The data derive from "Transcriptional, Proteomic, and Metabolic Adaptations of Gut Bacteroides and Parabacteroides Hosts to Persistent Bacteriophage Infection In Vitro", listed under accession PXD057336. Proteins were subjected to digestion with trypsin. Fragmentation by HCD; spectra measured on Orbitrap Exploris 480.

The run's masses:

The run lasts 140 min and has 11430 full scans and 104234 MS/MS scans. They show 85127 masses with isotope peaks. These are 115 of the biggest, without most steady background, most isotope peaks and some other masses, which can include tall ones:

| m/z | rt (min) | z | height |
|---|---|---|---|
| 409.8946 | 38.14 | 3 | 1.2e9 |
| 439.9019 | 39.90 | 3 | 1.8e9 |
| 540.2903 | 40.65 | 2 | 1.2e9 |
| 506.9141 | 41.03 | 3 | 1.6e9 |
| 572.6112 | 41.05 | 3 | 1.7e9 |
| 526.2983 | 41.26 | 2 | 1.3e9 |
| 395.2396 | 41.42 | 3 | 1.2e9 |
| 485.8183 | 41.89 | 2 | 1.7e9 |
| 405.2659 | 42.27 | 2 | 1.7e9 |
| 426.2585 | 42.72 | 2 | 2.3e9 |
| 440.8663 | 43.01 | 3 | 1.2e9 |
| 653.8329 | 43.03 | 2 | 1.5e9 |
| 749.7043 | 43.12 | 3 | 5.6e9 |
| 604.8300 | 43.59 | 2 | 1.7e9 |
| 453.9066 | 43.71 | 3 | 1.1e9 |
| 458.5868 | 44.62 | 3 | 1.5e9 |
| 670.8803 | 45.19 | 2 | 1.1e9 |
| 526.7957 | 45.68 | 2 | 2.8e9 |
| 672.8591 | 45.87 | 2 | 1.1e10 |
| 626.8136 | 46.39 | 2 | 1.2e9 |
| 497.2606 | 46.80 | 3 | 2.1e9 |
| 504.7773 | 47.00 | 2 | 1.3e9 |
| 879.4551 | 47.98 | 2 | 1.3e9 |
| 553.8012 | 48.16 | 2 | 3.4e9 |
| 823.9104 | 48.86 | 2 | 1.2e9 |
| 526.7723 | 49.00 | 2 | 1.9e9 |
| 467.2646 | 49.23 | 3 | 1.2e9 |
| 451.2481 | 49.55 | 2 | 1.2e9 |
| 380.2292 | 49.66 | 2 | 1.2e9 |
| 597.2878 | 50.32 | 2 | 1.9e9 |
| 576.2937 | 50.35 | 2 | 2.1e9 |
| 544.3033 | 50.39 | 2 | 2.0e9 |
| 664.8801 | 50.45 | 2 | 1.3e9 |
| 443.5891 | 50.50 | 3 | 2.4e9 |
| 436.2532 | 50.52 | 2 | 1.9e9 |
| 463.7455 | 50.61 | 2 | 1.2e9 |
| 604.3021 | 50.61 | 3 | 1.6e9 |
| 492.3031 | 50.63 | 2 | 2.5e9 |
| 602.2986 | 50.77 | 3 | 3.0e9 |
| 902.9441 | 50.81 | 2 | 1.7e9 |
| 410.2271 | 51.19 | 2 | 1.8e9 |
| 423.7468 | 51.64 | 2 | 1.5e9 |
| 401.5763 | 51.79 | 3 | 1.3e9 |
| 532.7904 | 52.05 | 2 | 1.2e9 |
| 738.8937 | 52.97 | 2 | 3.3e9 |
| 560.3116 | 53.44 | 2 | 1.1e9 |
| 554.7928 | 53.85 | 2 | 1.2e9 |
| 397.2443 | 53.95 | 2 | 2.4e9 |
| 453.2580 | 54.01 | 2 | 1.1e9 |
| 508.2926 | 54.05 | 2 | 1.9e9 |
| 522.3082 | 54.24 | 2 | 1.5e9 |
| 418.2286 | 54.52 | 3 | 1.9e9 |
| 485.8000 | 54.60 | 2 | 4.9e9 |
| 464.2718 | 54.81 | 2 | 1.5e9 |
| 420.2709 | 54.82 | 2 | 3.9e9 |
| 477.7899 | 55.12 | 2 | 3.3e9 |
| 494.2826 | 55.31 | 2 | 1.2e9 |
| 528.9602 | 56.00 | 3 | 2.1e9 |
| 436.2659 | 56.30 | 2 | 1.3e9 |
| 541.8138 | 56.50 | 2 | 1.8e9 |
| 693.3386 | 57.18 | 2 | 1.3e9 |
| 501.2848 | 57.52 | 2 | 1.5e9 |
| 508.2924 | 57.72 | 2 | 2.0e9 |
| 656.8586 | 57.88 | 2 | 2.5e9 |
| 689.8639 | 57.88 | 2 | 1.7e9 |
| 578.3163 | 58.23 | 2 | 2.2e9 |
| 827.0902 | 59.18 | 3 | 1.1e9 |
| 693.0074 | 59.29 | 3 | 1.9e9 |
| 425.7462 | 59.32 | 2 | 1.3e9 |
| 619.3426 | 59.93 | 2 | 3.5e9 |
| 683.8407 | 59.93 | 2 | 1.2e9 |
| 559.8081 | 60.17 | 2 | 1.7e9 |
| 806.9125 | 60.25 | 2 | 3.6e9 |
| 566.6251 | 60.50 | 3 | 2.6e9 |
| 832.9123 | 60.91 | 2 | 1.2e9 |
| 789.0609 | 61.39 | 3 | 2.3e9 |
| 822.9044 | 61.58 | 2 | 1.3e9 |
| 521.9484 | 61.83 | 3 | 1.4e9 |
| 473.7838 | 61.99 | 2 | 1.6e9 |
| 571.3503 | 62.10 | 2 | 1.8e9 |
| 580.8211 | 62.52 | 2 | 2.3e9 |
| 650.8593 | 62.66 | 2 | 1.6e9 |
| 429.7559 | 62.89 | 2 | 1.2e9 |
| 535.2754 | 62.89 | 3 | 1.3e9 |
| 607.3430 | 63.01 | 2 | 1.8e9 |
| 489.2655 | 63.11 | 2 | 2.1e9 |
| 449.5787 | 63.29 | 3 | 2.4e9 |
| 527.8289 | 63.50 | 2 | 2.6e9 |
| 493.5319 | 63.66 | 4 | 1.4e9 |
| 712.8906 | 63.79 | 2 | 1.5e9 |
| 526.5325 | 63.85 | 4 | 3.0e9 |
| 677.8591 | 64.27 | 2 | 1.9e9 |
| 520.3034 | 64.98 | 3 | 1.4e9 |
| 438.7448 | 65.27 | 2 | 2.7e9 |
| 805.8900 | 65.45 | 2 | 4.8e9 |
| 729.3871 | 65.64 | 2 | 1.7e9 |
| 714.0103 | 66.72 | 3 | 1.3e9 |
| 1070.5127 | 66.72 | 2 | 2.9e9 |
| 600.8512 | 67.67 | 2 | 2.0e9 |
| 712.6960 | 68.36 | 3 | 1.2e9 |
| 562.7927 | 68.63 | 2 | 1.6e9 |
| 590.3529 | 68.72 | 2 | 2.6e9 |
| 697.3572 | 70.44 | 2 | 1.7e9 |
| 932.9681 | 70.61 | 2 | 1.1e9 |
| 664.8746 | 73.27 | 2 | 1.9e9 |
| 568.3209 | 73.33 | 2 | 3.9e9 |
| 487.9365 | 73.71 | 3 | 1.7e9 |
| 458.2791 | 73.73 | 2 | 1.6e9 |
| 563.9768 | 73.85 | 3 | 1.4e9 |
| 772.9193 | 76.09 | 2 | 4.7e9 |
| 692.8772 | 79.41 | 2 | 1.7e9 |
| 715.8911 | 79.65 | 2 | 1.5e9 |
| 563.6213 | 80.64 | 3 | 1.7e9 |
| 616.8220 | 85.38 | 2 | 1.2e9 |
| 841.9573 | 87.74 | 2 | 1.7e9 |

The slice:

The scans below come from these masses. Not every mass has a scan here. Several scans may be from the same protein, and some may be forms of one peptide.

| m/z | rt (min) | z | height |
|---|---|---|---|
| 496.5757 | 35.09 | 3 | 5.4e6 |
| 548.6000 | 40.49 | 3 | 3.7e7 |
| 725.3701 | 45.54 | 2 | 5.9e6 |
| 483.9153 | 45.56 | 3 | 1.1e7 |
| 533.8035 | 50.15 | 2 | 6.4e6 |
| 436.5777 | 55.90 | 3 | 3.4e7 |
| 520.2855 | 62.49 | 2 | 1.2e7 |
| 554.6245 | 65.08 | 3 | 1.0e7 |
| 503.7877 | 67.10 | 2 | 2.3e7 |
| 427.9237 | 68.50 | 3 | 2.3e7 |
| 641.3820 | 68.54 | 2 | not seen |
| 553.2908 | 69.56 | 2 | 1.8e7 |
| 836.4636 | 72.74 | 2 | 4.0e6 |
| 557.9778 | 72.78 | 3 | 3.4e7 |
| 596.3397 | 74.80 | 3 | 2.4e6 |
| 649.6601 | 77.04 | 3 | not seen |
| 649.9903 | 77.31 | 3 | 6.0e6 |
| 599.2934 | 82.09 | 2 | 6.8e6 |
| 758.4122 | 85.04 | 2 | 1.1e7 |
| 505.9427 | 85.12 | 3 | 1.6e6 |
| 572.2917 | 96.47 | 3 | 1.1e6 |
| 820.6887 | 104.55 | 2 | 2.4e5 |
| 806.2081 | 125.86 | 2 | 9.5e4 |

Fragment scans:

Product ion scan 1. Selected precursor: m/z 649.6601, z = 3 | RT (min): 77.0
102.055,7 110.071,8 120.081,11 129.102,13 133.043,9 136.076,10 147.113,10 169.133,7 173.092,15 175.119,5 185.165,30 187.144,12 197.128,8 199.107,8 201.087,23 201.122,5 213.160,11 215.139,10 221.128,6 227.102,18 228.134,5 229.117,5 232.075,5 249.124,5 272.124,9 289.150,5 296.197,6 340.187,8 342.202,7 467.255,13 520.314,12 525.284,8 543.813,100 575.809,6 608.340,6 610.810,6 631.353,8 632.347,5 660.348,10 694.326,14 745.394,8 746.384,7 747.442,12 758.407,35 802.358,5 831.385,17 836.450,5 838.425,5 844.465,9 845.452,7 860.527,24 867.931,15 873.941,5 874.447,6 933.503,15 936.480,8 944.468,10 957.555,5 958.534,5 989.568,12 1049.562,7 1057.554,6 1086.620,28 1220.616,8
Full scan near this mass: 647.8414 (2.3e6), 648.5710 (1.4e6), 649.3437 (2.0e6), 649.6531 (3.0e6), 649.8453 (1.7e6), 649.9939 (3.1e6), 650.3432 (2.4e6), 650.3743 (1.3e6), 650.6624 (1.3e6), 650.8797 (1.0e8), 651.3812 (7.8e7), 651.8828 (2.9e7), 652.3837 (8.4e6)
Interpreted peaks:
mz,ion
175.119,y1
694.326,y7
831.385,y8
944.468,y9
1057.554,y10
1220.616,y11
610.810,y11²⁺
660.348,y12²⁺
758.407,y14²⁺
838.425,y15²⁺
873.941,y16²⁺
201.087,b2
272.124,b3
173.092,a2
296.197,int PVV
102.055,imm(E)
110.071,imm(H)
133.043,imm(C(cam))
136.076,imm(Y)
874.447,y16²⁺ iso1
Candidates: {"AEAC[Carbamidomethyl]PVVYLLHGYGGNAR": 0.90}
Source protein: MPT51/MPB51 antigen (BILFYP9_01393, A0A6N2T777, Bacteroides intestinalis)

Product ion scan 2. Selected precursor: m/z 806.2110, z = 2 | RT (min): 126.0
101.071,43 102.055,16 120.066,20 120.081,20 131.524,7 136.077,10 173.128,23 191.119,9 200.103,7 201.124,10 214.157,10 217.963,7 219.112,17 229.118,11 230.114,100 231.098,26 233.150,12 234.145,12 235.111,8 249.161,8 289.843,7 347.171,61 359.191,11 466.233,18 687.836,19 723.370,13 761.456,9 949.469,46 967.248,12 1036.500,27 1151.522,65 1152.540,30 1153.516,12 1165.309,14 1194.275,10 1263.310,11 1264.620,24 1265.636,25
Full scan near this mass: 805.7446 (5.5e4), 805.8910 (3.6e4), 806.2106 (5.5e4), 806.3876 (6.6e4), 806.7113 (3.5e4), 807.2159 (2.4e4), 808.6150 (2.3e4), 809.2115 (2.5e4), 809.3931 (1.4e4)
Interpreted peaks: none
Candidates: not identified
Some peaks fit a peptide that may have been co-isolated: FAQIDSPESGIMTSK (2+), giving b2 219.112, y2 234.145, b3 347.171, y4 466.233, y7 723.370, y9 949.469, y10 1036.500, y11 1151.522

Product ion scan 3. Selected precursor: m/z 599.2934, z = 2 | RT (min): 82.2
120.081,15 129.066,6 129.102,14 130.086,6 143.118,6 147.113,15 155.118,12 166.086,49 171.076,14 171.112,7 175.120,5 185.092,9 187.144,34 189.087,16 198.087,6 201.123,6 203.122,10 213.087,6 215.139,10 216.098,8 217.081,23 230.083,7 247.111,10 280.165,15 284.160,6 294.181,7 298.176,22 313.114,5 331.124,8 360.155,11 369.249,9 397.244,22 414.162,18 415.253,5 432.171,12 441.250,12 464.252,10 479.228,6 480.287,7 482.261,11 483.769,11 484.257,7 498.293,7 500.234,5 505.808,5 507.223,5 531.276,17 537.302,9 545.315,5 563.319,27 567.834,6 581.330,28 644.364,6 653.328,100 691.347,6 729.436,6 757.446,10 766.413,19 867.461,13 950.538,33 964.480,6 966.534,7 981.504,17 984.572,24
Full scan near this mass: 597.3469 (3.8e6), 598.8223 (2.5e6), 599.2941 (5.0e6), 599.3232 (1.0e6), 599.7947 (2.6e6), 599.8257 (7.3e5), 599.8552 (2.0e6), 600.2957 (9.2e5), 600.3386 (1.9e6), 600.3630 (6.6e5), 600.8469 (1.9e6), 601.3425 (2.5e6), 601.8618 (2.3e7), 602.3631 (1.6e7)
Interpreted peaks:
mz,ion
147.113,y1
294.181,y2
441.250,y3
653.328,y5
766.413,y6
867.461,y7
981.504,y8
217.081,b2
331.124,b3
432.171,b4
129.102,y1-H2O
130.086,y1-NH3
964.480,y8-NH3
313.114,b3-H2O
414.162,b4-H2O
189.087,a2
360.155,int PDF
507.223,int PDFF
120.081,imm(F)
Candidates: {"TDNTIPDFFK": 0.99}
Source protein: Glycosyltransferase family 2 protein (DW712_07820, A0A414LEL6, Bacteroides intestinalis)
Looks chimeric with: TIGGIIIPDTAK (2+), giving b2 215.139, y5 531.276, y6 644.364, y7 757.446, y10 984.572

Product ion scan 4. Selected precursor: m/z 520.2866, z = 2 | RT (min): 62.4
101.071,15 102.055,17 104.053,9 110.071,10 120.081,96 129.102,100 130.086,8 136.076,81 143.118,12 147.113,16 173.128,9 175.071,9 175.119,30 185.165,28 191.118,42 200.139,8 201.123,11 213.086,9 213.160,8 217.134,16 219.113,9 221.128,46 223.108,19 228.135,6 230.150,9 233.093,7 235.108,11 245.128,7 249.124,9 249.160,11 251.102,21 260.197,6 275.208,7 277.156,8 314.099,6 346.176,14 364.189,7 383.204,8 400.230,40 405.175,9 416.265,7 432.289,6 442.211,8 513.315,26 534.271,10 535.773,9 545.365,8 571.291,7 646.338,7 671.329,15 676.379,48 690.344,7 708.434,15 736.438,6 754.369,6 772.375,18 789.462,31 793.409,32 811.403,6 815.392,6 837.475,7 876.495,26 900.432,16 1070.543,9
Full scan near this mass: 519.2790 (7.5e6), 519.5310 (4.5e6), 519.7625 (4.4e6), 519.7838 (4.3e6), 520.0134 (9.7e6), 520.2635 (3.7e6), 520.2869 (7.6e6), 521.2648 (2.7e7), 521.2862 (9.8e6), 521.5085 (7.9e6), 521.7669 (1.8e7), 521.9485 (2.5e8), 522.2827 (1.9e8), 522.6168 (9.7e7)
Interpreted peaks:
mz,ion
175.119,y1
400.230,y3
513.315,y4
676.379,y5
789.462,y6
876.495,y7
251.102,b2
364.189,b3
383.204,y3-NH3
233.093,b2-H2O
346.176,b3-H2O
223.108,a2
101.071,imm(Q)
136.076,imm(Y)
Candidates: {"YSLYIPQR": 0.80, "YSLYLPQR": 0.10}
The I/L forms fit the peaks equally well.
Source protein: Glycosyltransferase family 2 protein (DW712_07820, A0A414LEL6, Bacteroides intestinalis)
Looks chimeric with: AFTKPFNEAGIQTHMLDR (4+), giving b2 219.113, y4 534.271, y5 671.329, y6 772.375, y7 900.432, y9 1070.543

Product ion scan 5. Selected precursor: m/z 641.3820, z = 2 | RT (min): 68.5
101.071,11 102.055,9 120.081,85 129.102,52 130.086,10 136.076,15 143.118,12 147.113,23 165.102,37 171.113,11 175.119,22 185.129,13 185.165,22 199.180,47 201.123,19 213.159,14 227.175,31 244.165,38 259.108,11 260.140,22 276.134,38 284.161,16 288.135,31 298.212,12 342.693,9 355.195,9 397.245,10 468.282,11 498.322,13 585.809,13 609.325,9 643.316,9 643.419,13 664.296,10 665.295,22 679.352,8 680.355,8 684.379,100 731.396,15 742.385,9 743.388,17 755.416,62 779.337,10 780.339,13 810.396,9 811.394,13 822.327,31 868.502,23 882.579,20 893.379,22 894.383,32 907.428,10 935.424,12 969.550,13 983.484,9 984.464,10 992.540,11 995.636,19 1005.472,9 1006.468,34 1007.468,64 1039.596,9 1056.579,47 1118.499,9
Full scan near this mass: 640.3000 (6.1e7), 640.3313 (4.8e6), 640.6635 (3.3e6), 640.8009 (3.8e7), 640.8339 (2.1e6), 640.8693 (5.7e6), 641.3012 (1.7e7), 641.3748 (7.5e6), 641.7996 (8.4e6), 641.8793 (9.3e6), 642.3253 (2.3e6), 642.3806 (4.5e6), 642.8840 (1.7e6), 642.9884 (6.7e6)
Interpreted peaks:
mz,ion
147.113,y1
244.165,y2
288.135,b2
129.102,y1-H2O
130.086,y1-NH3
468.282,y4-H2O
260.140,a2
102.055,imm(E)
Candidates: {"TWIGIKPELPK": 0.90}
Source protein: MPT51/MPB51 antigen (BILFYP9_01393, A0A6N2T777, Bacteroides intestinalis)

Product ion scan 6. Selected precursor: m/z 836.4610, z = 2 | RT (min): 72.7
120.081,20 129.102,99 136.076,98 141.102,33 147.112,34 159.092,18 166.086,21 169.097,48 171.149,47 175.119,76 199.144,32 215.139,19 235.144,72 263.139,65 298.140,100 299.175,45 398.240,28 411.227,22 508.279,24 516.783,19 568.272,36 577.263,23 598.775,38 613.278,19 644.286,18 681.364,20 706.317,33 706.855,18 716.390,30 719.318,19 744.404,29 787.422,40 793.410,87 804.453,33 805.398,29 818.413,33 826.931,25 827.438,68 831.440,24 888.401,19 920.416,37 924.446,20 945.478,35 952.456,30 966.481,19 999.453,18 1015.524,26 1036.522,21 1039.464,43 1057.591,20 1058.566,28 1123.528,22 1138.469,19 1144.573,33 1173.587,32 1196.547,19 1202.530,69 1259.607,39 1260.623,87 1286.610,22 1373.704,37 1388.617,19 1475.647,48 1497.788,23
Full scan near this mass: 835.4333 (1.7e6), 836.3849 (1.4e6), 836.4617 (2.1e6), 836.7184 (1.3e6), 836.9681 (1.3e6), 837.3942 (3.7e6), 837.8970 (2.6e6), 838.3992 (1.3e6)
Interpreted peaks:
mz,ion
175.119,y1
804.453,y6
516.783,y8²⁺
744.404,y12²⁺
299.175,b3
398.240,b4
1497.788,b13
787.422,y6-NH3
1015.524,y8-NH3
1144.573,y9-NH3
120.081,imm(F)
Candidates: {"IANVLEEVPQTFRR": 0.90}
Source protein: Glycosyltransferase family 2 protein (DW712_07820, A0A414LEL6, Bacteroides intestinalis)
Looks chimeric with: VVSWYDNEIGYSNK (2+), giving y1 147.112, b2 199.144, y5 568.272, y8 924.446, y9 1039.464, y10 1202.530, y11 1388.617, y12 1475.647

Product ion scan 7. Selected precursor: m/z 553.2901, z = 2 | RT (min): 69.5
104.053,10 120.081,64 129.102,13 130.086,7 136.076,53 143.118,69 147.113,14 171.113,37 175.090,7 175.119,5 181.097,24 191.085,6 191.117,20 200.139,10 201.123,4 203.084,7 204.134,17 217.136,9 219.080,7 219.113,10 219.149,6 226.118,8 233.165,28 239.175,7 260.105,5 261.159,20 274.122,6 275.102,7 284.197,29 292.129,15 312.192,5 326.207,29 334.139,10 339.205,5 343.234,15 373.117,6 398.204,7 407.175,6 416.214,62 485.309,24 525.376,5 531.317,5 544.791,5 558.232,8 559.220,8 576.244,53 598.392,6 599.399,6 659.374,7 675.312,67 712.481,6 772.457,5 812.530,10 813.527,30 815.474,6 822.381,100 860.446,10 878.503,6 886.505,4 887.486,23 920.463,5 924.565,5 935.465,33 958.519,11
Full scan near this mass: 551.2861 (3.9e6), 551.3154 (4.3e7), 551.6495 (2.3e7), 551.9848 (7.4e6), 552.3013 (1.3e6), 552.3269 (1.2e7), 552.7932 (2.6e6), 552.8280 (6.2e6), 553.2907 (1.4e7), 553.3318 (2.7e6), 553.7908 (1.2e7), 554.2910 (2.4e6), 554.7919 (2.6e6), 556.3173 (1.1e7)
Interpreted peaks:
mz,ion
147.113,y1
204.134,y2
416.214,y4
576.244,y5
675.312,y6
822.381,y7
935.465,y8
171.113,b2
284.197,b3
129.102,y1-H2O
130.086,y1-NH3
398.204,y4-H2O
558.232,y5-H2O
559.220,y5-NH3
143.118,a2
233.165,int IF-CO
260.105,int VC[Carbamidomethyl]
261.159,int IF
373.117,int C[Carbamidomethyl]PD
407.175,int FVC[Carbamidomethyl]
120.081,imm(F)
Candidates: {"GIIFVC[Carbamidomethyl]PDGK": 0.99}
Source protein: MPT51/MPB51 antigen (BILFYP9_01393, A0A6N2T777, Bacteroides intestinalis)

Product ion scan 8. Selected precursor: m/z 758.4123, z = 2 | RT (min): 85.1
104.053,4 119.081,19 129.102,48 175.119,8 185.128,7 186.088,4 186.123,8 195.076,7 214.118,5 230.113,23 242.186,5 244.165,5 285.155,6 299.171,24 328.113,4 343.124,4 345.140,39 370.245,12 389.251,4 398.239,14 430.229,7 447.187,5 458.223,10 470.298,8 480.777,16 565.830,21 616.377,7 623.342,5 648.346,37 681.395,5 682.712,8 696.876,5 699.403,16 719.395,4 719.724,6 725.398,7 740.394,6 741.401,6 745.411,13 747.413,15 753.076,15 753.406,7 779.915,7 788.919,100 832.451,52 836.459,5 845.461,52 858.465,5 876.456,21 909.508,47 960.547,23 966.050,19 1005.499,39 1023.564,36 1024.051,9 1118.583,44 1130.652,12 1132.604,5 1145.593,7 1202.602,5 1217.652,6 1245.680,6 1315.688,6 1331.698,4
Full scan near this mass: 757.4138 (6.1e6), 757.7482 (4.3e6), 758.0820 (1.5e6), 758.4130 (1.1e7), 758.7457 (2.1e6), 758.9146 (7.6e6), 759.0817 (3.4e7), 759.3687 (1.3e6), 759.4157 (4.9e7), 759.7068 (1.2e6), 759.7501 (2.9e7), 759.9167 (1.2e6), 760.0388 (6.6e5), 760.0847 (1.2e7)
Relative to scan 6, the neutral mass is about 156.10 Da lighter. Shared peaks include that scan's b3, b4 and y1. Shifted by that mass: that scan's y6 to 648.346 (y5 here).
Interpreted peaks:
mz,ion
175.119,y1
648.346,y5
747.413,y6
876.456,y7
1005.499,y8
1118.583,y9
1217.652,y10
1331.698,y11
185.128,b2
299.171,b3
398.239,b4
623.342,b6-NH3
370.245,a4
285.155,int ANV
Candidates: {"IANVLEEVPQTFR": 0.99}
Source protein: Glycosyltransferase family 2 protein (DW712_07820, A0A414LEL6, Bacteroides intestinalis)
Looks chimeric with: TQDIKLPSFDGLKSENIITR (3+), giving b2 230.113, b3 345.140, y3 389.251, b4 458.223, y5 616.377, b6 699.403, y7 832.451, y8 960.547, y10 1130.652, b11 1202.602, y11 1245.680, b12 1315.688

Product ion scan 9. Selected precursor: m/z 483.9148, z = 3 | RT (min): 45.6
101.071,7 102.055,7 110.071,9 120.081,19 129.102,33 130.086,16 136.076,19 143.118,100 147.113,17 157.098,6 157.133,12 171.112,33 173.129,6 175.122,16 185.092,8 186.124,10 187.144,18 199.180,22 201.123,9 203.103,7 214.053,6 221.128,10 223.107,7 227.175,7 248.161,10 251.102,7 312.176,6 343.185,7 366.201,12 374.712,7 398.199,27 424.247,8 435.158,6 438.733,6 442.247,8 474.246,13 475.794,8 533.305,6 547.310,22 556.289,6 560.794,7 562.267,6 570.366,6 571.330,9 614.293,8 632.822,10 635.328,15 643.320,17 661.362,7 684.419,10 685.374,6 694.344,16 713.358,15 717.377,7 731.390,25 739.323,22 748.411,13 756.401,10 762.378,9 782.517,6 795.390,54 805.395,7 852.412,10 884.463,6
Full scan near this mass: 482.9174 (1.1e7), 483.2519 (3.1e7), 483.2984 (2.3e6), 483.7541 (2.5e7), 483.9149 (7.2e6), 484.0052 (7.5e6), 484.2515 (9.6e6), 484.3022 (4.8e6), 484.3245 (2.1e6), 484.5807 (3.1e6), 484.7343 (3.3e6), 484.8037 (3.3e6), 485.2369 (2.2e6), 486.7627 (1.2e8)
Interpreted peaks:
mz,ion
147.113,y1
556.289,y5
643.320,y6
756.401,y7
884.463,y8
203.103,b2
694.344,b6
129.102,y1-H2O
130.086,y1-NH3
185.092,b2-H2O
101.071,imm(Q)
110.071,imm(H)
136.076,imm(Y)
Candidates: {"TTSYLQISTGNHK": 0.95}
Source protein: Glycosyltransferase family 2 protein (DW712_07820, A0A414LEL6, Bacteroides intestinalis)

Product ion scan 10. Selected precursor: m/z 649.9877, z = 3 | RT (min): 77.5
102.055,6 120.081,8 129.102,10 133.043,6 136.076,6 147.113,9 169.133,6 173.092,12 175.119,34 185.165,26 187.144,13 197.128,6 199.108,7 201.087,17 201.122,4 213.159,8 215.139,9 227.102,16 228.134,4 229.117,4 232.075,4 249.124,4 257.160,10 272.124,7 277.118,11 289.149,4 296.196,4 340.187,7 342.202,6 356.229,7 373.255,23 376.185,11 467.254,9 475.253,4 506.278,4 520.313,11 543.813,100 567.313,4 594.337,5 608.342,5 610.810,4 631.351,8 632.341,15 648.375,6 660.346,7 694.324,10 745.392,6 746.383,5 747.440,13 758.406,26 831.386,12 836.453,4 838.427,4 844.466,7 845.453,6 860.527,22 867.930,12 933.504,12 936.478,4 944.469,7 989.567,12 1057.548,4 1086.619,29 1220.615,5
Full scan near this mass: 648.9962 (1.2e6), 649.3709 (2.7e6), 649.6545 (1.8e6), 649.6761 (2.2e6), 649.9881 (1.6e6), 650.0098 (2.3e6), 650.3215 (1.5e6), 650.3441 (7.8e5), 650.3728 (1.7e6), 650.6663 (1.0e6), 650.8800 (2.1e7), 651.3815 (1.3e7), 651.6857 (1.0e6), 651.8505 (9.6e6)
Interpreted peaks:
mz,ion
175.119,y1
694.324,y7
831.386,y8
944.469,y9
1057.548,y10
1220.615,y11
610.810,y11²⁺
660.346,y12²⁺
758.406,y14²⁺
838.427,y15²⁺
201.087,b2
272.124,b3
173.092,a2
296.196,int PVV
102.055,imm(E)
133.043,imm(C(cam))
136.076,imm(Y)
Candidates: {"AEAC[Carbamidomethyl]PVVYLLHGYGGNAR via the M+1 peak": 0.99}
Source protein: MPT51/MPB51 antigen (BILFYP9_01393, A0A6N2T777, Bacteroides intestinalis)

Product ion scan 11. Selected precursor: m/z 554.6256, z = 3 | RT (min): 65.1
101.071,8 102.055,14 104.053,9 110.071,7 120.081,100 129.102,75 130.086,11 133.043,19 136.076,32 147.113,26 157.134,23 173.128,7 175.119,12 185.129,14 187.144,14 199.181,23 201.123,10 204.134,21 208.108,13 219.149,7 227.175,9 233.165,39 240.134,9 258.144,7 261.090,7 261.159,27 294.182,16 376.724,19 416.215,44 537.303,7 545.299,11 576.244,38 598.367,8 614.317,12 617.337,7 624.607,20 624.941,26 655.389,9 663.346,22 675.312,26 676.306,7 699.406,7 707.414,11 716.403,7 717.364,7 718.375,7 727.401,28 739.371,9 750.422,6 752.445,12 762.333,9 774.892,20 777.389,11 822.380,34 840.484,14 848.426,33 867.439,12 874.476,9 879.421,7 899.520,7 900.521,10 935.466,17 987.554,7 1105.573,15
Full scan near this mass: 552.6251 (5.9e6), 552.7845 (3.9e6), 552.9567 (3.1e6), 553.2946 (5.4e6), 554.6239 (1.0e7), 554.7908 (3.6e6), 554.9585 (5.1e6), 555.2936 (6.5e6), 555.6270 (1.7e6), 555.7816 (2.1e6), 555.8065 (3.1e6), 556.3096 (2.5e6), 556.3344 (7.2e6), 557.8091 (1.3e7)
Relative to scan 7, the neutral mass is about 556.29 Da heavier. Shared peaks include that scan's y1, y2, y4, y5, y6, y7 and y8. Moved by the same mass: that scan's b2 to 727.401 (b7 here), b3 to 840.484 (b8 here).
Interpreted peaks:
mz,ion
147.113,y1
204.134,y2
416.215,y4
576.244,y5
675.312,y6
822.380,y7
935.466,y8
1105.573,y10
617.337,y11²⁺
739.371,y13²⁺
774.892,y14²⁺
185.129,b2
614.317,b6
727.401,b7
840.484,b8
987.554,b9
129.102,y1-H2O
130.086,y1-NH3
663.346,b12-H2O²⁺
157.134,a2
699.406,a7
199.181,int II-CO
227.175,int II
233.165,int IF-CO
240.134,int EK-H2O
258.144,int EK
261.159,int IF
102.055,imm(E)
120.081,imm(F)
133.043,imm(C(cam))
Candidates: {"IADEKGIIFVC[Carbamidomethyl]PDGK": 0.99}
Source protein: MPT51/MPB51 antigen (BILFYP9_01393, A0A6N2T777, Bacteroides intestinalis)

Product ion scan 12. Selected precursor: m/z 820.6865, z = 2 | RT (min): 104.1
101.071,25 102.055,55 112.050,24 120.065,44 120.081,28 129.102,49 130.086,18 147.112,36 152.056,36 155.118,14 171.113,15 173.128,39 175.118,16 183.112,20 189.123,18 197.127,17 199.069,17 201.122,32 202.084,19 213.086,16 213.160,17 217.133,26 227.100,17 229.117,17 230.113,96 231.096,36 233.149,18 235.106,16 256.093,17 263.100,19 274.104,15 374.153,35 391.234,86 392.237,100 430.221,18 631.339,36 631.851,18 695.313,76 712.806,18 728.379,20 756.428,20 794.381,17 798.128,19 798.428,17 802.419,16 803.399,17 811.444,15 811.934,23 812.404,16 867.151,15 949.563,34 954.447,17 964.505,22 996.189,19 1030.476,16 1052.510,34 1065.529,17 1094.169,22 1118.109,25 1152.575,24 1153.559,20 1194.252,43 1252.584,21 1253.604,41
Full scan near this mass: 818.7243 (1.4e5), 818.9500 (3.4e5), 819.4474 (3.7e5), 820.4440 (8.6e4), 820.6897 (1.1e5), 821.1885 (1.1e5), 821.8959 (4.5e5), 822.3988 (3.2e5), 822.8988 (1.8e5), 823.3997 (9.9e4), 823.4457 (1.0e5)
Interpreted peaks: none
Candidates: unidentified

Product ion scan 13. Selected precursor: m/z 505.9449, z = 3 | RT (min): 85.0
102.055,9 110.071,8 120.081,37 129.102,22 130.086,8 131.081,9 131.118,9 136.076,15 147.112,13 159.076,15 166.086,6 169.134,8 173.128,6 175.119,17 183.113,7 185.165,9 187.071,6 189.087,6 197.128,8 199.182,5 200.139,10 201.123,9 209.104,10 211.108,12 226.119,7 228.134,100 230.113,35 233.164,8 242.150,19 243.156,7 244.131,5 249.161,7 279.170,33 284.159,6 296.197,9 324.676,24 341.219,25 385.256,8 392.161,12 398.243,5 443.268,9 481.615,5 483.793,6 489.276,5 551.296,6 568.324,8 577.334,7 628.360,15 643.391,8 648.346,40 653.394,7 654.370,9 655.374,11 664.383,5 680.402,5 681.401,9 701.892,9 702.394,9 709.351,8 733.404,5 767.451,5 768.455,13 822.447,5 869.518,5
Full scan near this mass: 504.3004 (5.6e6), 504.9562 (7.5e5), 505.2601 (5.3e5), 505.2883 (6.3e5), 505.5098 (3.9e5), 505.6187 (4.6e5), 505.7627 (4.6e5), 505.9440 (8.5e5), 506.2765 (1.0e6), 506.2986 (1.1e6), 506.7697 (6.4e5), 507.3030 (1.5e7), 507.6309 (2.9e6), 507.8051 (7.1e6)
The same neutral mass as scan 8, in a different charge state and at about the same time. Recurring here: that scan's b4, y1 and y5.
Interpreted peaks:
mz,ion
175.119,y1
551.296,y4
648.346,y5
324.676,y5²⁺
398.243,b4
102.055,imm(E)
120.081,imm(F)
Candidates: {"IANVLEEVPQTFR": 0.85}
Source protein: Glycosyltransferase family 2 protein (DW712_07820, A0A414LEL6, Bacteroides intestinalis)

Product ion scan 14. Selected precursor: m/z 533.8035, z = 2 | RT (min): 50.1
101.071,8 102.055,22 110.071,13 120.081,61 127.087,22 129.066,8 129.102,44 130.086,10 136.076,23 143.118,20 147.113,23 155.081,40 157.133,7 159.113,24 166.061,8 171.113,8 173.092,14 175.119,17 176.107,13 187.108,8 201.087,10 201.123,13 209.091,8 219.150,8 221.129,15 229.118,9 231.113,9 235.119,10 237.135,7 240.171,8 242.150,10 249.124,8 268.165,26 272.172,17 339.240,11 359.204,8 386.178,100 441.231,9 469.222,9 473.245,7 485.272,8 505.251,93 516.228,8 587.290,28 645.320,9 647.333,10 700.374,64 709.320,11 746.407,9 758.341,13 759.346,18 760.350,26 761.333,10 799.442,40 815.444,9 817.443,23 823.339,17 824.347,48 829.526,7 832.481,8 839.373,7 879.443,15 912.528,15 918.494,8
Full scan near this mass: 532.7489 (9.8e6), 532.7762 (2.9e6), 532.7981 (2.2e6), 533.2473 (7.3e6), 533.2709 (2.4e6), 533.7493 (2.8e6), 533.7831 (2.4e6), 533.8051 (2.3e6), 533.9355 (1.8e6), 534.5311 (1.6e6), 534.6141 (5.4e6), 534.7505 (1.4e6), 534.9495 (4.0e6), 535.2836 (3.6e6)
Interpreted peaks:
mz,ion
175.119,y1
359.204,y3
473.245,y4
587.290,y5
700.374,y6
799.442,y7
912.528,y8
155.081,b2
268.165,b3
127.087,a2
240.171,a3
Candidates: {"GPLVLNNPSR": 0.99}
Source protein: Por secretion system protein (DWW10_10060, A0A412YBS2, Bacteroides intestinalis)
Looks chimeric with: FTAVNSLADK (2+), giving y1 147.113, b2 249.124, y6 647.333, y7 746.407, y8 817.443, y9 918.494

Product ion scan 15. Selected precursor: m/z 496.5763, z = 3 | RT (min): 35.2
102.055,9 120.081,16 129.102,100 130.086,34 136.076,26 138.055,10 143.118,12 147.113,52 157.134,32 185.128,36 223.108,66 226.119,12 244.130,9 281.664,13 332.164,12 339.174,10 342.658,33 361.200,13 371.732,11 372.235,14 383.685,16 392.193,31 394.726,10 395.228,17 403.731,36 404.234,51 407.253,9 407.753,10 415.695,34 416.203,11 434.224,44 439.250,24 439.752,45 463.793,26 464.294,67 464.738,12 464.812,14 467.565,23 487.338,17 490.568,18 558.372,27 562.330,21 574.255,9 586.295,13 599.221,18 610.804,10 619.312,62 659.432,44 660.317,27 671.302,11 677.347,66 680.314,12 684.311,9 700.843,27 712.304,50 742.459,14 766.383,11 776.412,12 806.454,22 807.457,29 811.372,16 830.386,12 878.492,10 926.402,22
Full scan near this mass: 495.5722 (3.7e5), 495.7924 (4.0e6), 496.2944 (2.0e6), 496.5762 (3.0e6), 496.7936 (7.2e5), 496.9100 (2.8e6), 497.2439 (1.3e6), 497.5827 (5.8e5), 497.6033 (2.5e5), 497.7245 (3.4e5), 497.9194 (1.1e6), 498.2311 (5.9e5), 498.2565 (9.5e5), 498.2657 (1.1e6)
Interpreted peaks: none
Candidates: unknown

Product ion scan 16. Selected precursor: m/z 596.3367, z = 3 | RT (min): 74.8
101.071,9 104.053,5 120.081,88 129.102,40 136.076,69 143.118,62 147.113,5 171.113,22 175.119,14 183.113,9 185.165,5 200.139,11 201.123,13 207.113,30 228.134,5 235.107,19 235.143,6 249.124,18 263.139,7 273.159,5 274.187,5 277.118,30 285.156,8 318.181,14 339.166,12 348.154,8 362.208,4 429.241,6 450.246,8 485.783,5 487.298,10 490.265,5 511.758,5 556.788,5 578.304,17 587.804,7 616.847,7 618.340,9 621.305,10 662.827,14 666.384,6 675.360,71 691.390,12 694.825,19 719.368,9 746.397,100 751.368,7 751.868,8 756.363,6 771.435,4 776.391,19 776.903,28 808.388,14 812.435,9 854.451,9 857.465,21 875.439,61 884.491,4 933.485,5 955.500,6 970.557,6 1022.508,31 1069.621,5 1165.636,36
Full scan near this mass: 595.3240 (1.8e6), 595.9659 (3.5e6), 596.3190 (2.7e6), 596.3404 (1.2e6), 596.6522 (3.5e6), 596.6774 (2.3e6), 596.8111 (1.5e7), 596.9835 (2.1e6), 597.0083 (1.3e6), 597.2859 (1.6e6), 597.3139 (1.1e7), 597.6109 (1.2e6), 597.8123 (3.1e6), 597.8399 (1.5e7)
Interpreted peaks:
mz,ion
147.113,y1
857.465,y8
429.241,y8²⁺
970.557,y9
485.783,y9²⁺
1069.621,y10
616.847,y11²⁺
666.384,y12²⁺
129.102,y1-H2O
771.435,y14-NH3²⁺
339.166,b3-H2O
812.435,b15-NH3²⁺
201.123,a2
101.071,imm(Q)
136.076,imm(Y)
Candidates: {"EVQVVYVLPDKALGEK": 0.90}
Source protein: MPT51/MPB51 antigen (BILFYP9_01393, A0A6N2T777, Bacteroides intestinalis)
Looks chimeric with: GLFEAGMNVVR (2+), giving b2 171.113, y1 175.119, y2 274.187, b3 318.181, y4 487.298, y5 618.340, y6 675.360, y7 746.397, y8 875.439, y9 1022.508

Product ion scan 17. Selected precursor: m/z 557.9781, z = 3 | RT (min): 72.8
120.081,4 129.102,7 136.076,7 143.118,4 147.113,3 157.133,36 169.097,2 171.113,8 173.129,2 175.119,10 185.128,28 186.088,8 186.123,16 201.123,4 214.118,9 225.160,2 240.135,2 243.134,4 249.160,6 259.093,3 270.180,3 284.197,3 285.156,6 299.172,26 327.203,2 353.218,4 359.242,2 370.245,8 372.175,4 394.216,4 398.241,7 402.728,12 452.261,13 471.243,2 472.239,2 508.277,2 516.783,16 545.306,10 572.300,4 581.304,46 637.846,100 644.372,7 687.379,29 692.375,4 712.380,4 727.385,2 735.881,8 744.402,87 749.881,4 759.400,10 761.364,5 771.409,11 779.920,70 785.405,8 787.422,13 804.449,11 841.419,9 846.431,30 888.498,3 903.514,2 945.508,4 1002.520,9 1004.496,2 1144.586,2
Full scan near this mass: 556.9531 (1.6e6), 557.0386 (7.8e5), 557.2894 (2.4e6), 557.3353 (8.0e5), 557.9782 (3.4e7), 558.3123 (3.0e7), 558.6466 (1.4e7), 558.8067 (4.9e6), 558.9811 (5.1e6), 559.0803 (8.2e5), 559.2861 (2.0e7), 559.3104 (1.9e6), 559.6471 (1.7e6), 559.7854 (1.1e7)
Same neutral mass as scan 6, at another charge and at about the same time. The peaks in common include that scan's b3, b4, y1, y6, y8²⁺ and y12²⁺.
Interpreted peaks:
mz,ion
175.119,y1
804.449,y6
402.728,y6²⁺
903.514,y7
452.261,y7²⁺
516.783,y8²⁺
581.304,y9²⁺
637.846,y10²⁺
687.379,y11²⁺
744.402,y12²⁺
779.920,y13²⁺
185.128,b2
299.172,b3
398.241,b4
787.422,y6-NH3
394.216,y6-NH3²⁺
572.300,y9-H2O²⁺
735.881,y12-NH3²⁺
771.409,y13-NH3²⁺
157.133,a2
370.245,a4
186.088,int AN
186.123,int NV-CO
214.118,int NV
243.134,int LE
259.093,int EE
285.156,int ANV
327.203,int NVL
372.175,int LEE
471.243,int VLEE
120.081,imm(F)
Candidates: {"IANVLEEVPQTFRR": 0.99}
Source protein: Glycosyltransferase family 2 protein (DW712_07820, A0A414LEL6, Bacteroides intestinalis)
Looks chimeric with: LGVSDVADAIR (2+), giving b2 171.113, b3 270.180, y3 359.242, b5 472.239, y5 545.306, y6 644.372, y7 759.400, y8 846.431, y10 1002.520

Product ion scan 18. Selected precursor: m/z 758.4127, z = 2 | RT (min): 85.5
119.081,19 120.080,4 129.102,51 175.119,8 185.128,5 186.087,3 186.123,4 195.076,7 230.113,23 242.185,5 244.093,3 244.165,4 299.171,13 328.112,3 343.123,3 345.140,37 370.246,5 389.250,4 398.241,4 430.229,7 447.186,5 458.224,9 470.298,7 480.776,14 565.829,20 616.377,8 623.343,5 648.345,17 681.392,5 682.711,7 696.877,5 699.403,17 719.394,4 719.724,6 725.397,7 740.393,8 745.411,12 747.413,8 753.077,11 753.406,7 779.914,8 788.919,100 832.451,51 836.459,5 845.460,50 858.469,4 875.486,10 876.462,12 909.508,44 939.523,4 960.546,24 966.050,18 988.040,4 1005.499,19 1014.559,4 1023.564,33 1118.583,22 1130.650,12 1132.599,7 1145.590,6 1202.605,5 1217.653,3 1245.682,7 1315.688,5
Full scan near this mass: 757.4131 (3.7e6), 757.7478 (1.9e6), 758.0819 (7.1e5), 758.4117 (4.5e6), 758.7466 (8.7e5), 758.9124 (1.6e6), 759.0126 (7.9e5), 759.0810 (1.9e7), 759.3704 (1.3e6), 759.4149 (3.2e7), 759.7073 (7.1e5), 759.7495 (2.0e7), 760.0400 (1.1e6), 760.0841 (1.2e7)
The same precursor as scan 8 and at about the same time. Recurring here: scan 8's b4, y1, y5, y6, y7, y8, y9 and y10.
Interpreted peaks:
mz,ion
175.119,y1
648.345,y5
747.413,y6
876.462,y7
1005.499,y8
1118.583,y9
1217.653,y10
185.128,b2
299.171,b3
398.241,b4
623.343,b6-NH3
370.246,a4
120.080,imm(F)
Candidates: {"IANVLEEVPQTFR": 0.90}
Source protein: Glycosyltransferase family 2 protein (DW712_07820, A0A414LEL6, Bacteroides intestinalis)
Looks chimeric with: TQDIKLPSFDGLKSENIITR (3+), giving b2 230.113, b3 345.140, y3 389.250, b4 458.224, y5 616.377, b6 699.403, y7 832.451, y8 960.546, y10 1130.650, b10 1145.590, b11 1202.605, y11 1245.682, b12 1315.688

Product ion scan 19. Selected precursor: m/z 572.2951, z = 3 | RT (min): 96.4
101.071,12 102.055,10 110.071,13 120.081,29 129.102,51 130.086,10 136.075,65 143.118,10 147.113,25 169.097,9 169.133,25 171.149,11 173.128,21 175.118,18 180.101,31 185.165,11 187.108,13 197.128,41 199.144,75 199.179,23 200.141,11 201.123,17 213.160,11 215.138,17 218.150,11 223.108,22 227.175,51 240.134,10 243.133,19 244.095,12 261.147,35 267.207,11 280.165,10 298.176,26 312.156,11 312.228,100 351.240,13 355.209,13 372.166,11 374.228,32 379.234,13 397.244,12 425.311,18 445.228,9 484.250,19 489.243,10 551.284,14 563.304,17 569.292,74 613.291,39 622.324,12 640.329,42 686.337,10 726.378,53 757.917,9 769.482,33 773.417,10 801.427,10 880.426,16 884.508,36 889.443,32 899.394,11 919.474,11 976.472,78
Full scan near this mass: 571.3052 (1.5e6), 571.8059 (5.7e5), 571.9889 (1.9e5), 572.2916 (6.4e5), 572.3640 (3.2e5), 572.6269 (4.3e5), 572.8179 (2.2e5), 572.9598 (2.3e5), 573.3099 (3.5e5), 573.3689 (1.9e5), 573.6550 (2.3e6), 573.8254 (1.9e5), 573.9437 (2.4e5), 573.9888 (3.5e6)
Interpreted peaks:
mz,ion
175.118,y1
976.472,y9
640.329,b5
312.156,b5-NH3²⁺
110.071,imm(H)
136.075,imm(Y)
Candidates: {"HNPKYVDAC[Carbamidomethyl]SIVGVR": 0.55}
Source protein: Phosphoadenosine phosphosulfate reductase family protein (GA398_14270, A0A7J5PV95, Bacteroides xylanisolvens), if the peptide is right

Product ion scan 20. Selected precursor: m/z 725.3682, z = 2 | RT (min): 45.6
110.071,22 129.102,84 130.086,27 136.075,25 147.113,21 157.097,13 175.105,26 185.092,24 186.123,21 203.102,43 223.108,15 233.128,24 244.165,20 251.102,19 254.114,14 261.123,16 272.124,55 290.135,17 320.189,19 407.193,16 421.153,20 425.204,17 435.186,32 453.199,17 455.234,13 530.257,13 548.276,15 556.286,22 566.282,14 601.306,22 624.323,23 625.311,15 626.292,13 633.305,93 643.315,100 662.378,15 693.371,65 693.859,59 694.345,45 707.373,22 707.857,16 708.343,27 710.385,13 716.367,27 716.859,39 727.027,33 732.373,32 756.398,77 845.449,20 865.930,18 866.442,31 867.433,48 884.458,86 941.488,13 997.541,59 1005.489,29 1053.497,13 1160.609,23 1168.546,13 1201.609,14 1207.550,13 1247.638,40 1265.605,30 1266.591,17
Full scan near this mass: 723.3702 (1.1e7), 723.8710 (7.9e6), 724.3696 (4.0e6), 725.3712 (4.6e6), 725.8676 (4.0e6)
Same neutral mass as scan 9, in a different charge state and at about the same time. Shared peaks include that scan's b2, b6, y1, y5, y6, y7 and y8.
Interpreted peaks:
mz,ion
147.113,y1
455.234,y4
556.286,y5
643.315,y6
756.398,y7
884.458,y8
997.541,y9
1160.609,y10
1247.638,y11
624.323,y11²⁺
203.102,b2
290.135,b3
453.199,b4
566.282,b5
694.345,b6
129.102,y1-H2O
130.086,y1-NH3
625.311,y6-H2O
626.292,y6-NH3
866.442,y8-H2O
867.433,y8-NH3
185.092,b2-H2O
272.124,b3-H2O
435.186,b4-H2O
548.276,b5-H2O
175.105,a2
425.204,a4
716.367,p-H2O²⁺
716.859,p-NH3²⁺
223.108,int SY-CO
251.102,int SY
110.071,imm(H)
136.075,imm(Y)
Candidates: {"TTSYLQISTGNHK": 0.95}
Source protein: Glycosyltransferase family 2 protein (DW712_07820, A0A414LEL6, Bacteroides intestinalis)
Looks chimeric with: GKPYC[Carbamidomethyl]IGIM[Oxidation]GNPK (2+), giving b2 186.123, y2 244.165, y7 732.373, y8 845.449, y9 1005.489, y10 1168.546, y11 1265.605

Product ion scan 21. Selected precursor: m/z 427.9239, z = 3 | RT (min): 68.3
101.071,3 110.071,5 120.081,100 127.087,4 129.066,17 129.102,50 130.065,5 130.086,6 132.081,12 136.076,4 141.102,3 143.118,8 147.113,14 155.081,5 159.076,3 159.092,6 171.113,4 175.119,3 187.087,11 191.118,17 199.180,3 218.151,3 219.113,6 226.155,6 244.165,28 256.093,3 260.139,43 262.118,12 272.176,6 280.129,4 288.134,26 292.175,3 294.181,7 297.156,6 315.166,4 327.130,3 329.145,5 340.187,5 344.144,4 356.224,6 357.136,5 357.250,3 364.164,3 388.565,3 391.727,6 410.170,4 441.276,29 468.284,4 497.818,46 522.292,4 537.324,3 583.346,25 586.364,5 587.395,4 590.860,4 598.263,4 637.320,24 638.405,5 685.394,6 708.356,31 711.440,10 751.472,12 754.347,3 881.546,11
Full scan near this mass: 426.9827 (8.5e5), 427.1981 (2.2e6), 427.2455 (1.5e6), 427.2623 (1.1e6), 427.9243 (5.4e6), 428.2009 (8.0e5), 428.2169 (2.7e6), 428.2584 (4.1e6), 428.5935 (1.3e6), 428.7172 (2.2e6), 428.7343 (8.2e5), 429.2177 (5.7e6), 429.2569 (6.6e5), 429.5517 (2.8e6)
Same neutral mass as scan 5, in a different charge state and at about the same time. Shared peaks include scan 5's b2, y1 and y2.
Interpreted peaks:
mz,ion
147.113,y1
244.165,y2
357.250,y3
583.346,y5
292.175,y5²⁺
711.440,y6
356.224,y6²⁺
881.546,y8
441.276,y8²⁺
497.818,y9²⁺
590.860,y10²⁺
288.134,b2
129.102,y1-H2O
130.086,y1-NH3
226.155,y2-H2O
468.284,y4-H2O
260.139,a2
340.187,int PEL
159.092,imm(W)
Candidates: {"TWIGIKPELPK": 0.99}
Source protein: MPT51/MPB51 antigen (BILFYP9_01393, A0A6N2T777, Bacteroides intestinalis)

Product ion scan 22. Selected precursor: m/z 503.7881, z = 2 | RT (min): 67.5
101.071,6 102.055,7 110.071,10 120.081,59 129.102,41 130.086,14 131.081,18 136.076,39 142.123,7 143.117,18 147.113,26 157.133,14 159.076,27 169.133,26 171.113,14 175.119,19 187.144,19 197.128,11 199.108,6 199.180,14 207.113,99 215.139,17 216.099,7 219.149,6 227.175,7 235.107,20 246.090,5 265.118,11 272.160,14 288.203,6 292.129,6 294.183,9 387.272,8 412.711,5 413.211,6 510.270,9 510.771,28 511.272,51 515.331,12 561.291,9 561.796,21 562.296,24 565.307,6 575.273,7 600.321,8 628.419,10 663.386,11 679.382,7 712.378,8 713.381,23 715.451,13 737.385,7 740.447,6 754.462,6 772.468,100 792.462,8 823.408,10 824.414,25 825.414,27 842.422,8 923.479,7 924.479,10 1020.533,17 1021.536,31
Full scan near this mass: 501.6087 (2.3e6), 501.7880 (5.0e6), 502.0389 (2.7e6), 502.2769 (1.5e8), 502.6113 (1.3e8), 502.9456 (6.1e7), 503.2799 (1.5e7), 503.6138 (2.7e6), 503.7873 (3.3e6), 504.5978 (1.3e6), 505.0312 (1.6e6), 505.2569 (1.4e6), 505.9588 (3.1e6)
Interpreted peaks:
mz,ion
175.119,y1
288.203,y2
387.272,y3
515.331,y4
628.419,y5
715.451,y6
772.468,y7
235.107,b2
292.129,b3
754.462,y7-H2O
207.113,a2
101.071,imm(Q)
120.081,imm(F)
Candidates: {"SFGSLQVLR": 0.99}
Source protein: ABC transporter ATP-binding protein (DWX27_19820, A0A3E4KWN2, Bacteroides intestinalis)

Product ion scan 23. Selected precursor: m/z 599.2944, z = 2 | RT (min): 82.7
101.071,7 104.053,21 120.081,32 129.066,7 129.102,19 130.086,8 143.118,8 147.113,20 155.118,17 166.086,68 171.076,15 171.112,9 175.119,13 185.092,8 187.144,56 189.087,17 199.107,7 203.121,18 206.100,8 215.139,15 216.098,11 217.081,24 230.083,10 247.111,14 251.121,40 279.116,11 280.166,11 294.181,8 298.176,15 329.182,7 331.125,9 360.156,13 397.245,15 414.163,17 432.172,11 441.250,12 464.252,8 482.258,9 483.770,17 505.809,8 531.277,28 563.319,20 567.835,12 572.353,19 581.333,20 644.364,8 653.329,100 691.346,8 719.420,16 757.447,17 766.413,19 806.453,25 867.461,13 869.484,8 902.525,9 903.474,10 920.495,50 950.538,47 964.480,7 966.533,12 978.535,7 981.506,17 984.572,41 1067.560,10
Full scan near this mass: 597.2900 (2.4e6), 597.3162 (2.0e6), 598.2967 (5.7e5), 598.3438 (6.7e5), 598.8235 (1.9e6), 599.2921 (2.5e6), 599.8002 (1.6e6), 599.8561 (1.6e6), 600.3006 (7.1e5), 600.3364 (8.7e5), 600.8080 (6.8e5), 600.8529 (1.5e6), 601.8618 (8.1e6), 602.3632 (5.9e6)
Same precursor as scan 3 and at about the same time. The peaks in common include scan 3's b4, y1, y2, y3, y5, y6, y7 and y8.
Interpreted peaks:
mz,ion
147.113,y1
294.181,y2
441.250,y3
653.329,y5
766.413,y6
867.461,y7
981.506,y8
217.081,b2
331.125,b3
432.172,b4
129.102,y1-H2O
130.086,y1-NH3
964.480,y8-NH3
414.163,b4-H2O
189.087,a2
329.182,int NTI
360.156,int PDF
120.081,imm(F)
Candidates: {"TDNTIPDFFK": 0.99}
Source protein: Glycosyltransferase family 2 protein (DW712_07820, A0A414LEL6, Bacteroides intestinalis)
Looks chimeric with: MFNSFGNILR (2+), giving y1 175.119, b2 279.116, y5 572.353, y6 719.420, y7 806.453, y8 920.495, y9 1067.560

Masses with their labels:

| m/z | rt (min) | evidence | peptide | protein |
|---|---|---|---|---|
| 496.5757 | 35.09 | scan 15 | unlabelled | - |
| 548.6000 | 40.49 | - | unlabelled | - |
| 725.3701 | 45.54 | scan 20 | TTSYLQISTGNHK | Glycosyltransferase family 2 protein (A0A414LEL6) |
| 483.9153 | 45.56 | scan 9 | TTSYLQISTGNHK | Glycosyltransferase family 2 protein (A0A414LEL6) |
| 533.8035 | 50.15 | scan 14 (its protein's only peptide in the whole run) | GPLVLNNPSR | Por secretion system protein (A0A412YBS2) (rests on one peptide) |
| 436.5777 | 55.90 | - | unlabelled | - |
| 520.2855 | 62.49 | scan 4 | YSLYIPQR (I or L uncertain) | Glycosyltransferase family 2 protein (A0A414LEL6) |
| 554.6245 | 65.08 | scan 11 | IADEKGIIFVC[Carbamidomethyl]PDGK | MPT51/MPB51 antigen (A0A6N2T777) |
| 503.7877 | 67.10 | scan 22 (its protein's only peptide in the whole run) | SFGSLQVLR | ABC transporter ATP-binding protein (A0A3E4KWN2) (rests on one peptide) |
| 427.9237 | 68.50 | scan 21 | TWIGIKPELPK | MPT51/MPB51 antigen (A0A6N2T777) |
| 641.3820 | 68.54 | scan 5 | TWIGIKPELPK | MPT51/MPB51 antigen (A0A6N2T777) |
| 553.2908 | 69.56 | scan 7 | GIIFVC[Carbamidomethyl]PDGK | MPT51/MPB51 antigen (A0A6N2T777) |
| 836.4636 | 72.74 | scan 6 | IANVLEEVPQTFRR | Glycosyltransferase family 2 protein (A0A414LEL6) |
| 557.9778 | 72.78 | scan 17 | IANVLEEVPQTFRR | Glycosyltransferase family 2 protein (A0A414LEL6) |
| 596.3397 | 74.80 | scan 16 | EVQVVYVLPDKALGEK | MPT51/MPB51 antigen (A0A6N2T777) |
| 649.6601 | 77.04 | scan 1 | AEAC[Carbamidomethyl]PVVYLLHGYGGNAR | MPT51/MPB51 antigen (A0A6N2T777) |
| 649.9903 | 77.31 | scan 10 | AEAC[Carbamidomethyl]PVVYLLHGYGGNAR via the M+1 peak | MPT51/MPB51 antigen (A0A6N2T777) |
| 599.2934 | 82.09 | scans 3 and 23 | TDNTIPDFFK | Glycosyltransferase family 2 protein (A0A414LEL6) |
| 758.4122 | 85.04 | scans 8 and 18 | IANVLEEVPQTFR | Glycosyltransferase family 2 protein (A0A414LEL6) |
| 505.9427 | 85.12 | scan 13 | IANVLEEVPQTFR | Glycosyltransferase family 2 protein (A0A414LEL6) |
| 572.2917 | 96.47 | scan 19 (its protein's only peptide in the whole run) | HNPKYVDAC[Carbamidomethyl]SIVGVR (uncertain) | Phosphoadenosine phosphosulfate reductase family protein (A0A7J5PV95), if the peptide is right (rests on one peptide) |
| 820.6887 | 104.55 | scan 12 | unlabelled | - |
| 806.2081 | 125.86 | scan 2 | unlabelled | - |

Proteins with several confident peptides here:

- Scans 1, 5, 7, 10, 11, 16 and 21: 5 peptides of MPT51/MPB51 antigen (BILFYP9_01393, A0A6N2T777, Bacteroides intestinalis). These scans cover residues 37-96 of its 272 residues.
- Scans 3, 4, 6, 8, 9, 13, 17, 18, 20 and 23: 5 peptides of Glycosyltransferase family 2 protein (DW712_07820, A0A414LEL6, Bacteroides intestinalis). These scans cover residues 9-22, 180-187, 194-206 and 291-300 of its 305 residues.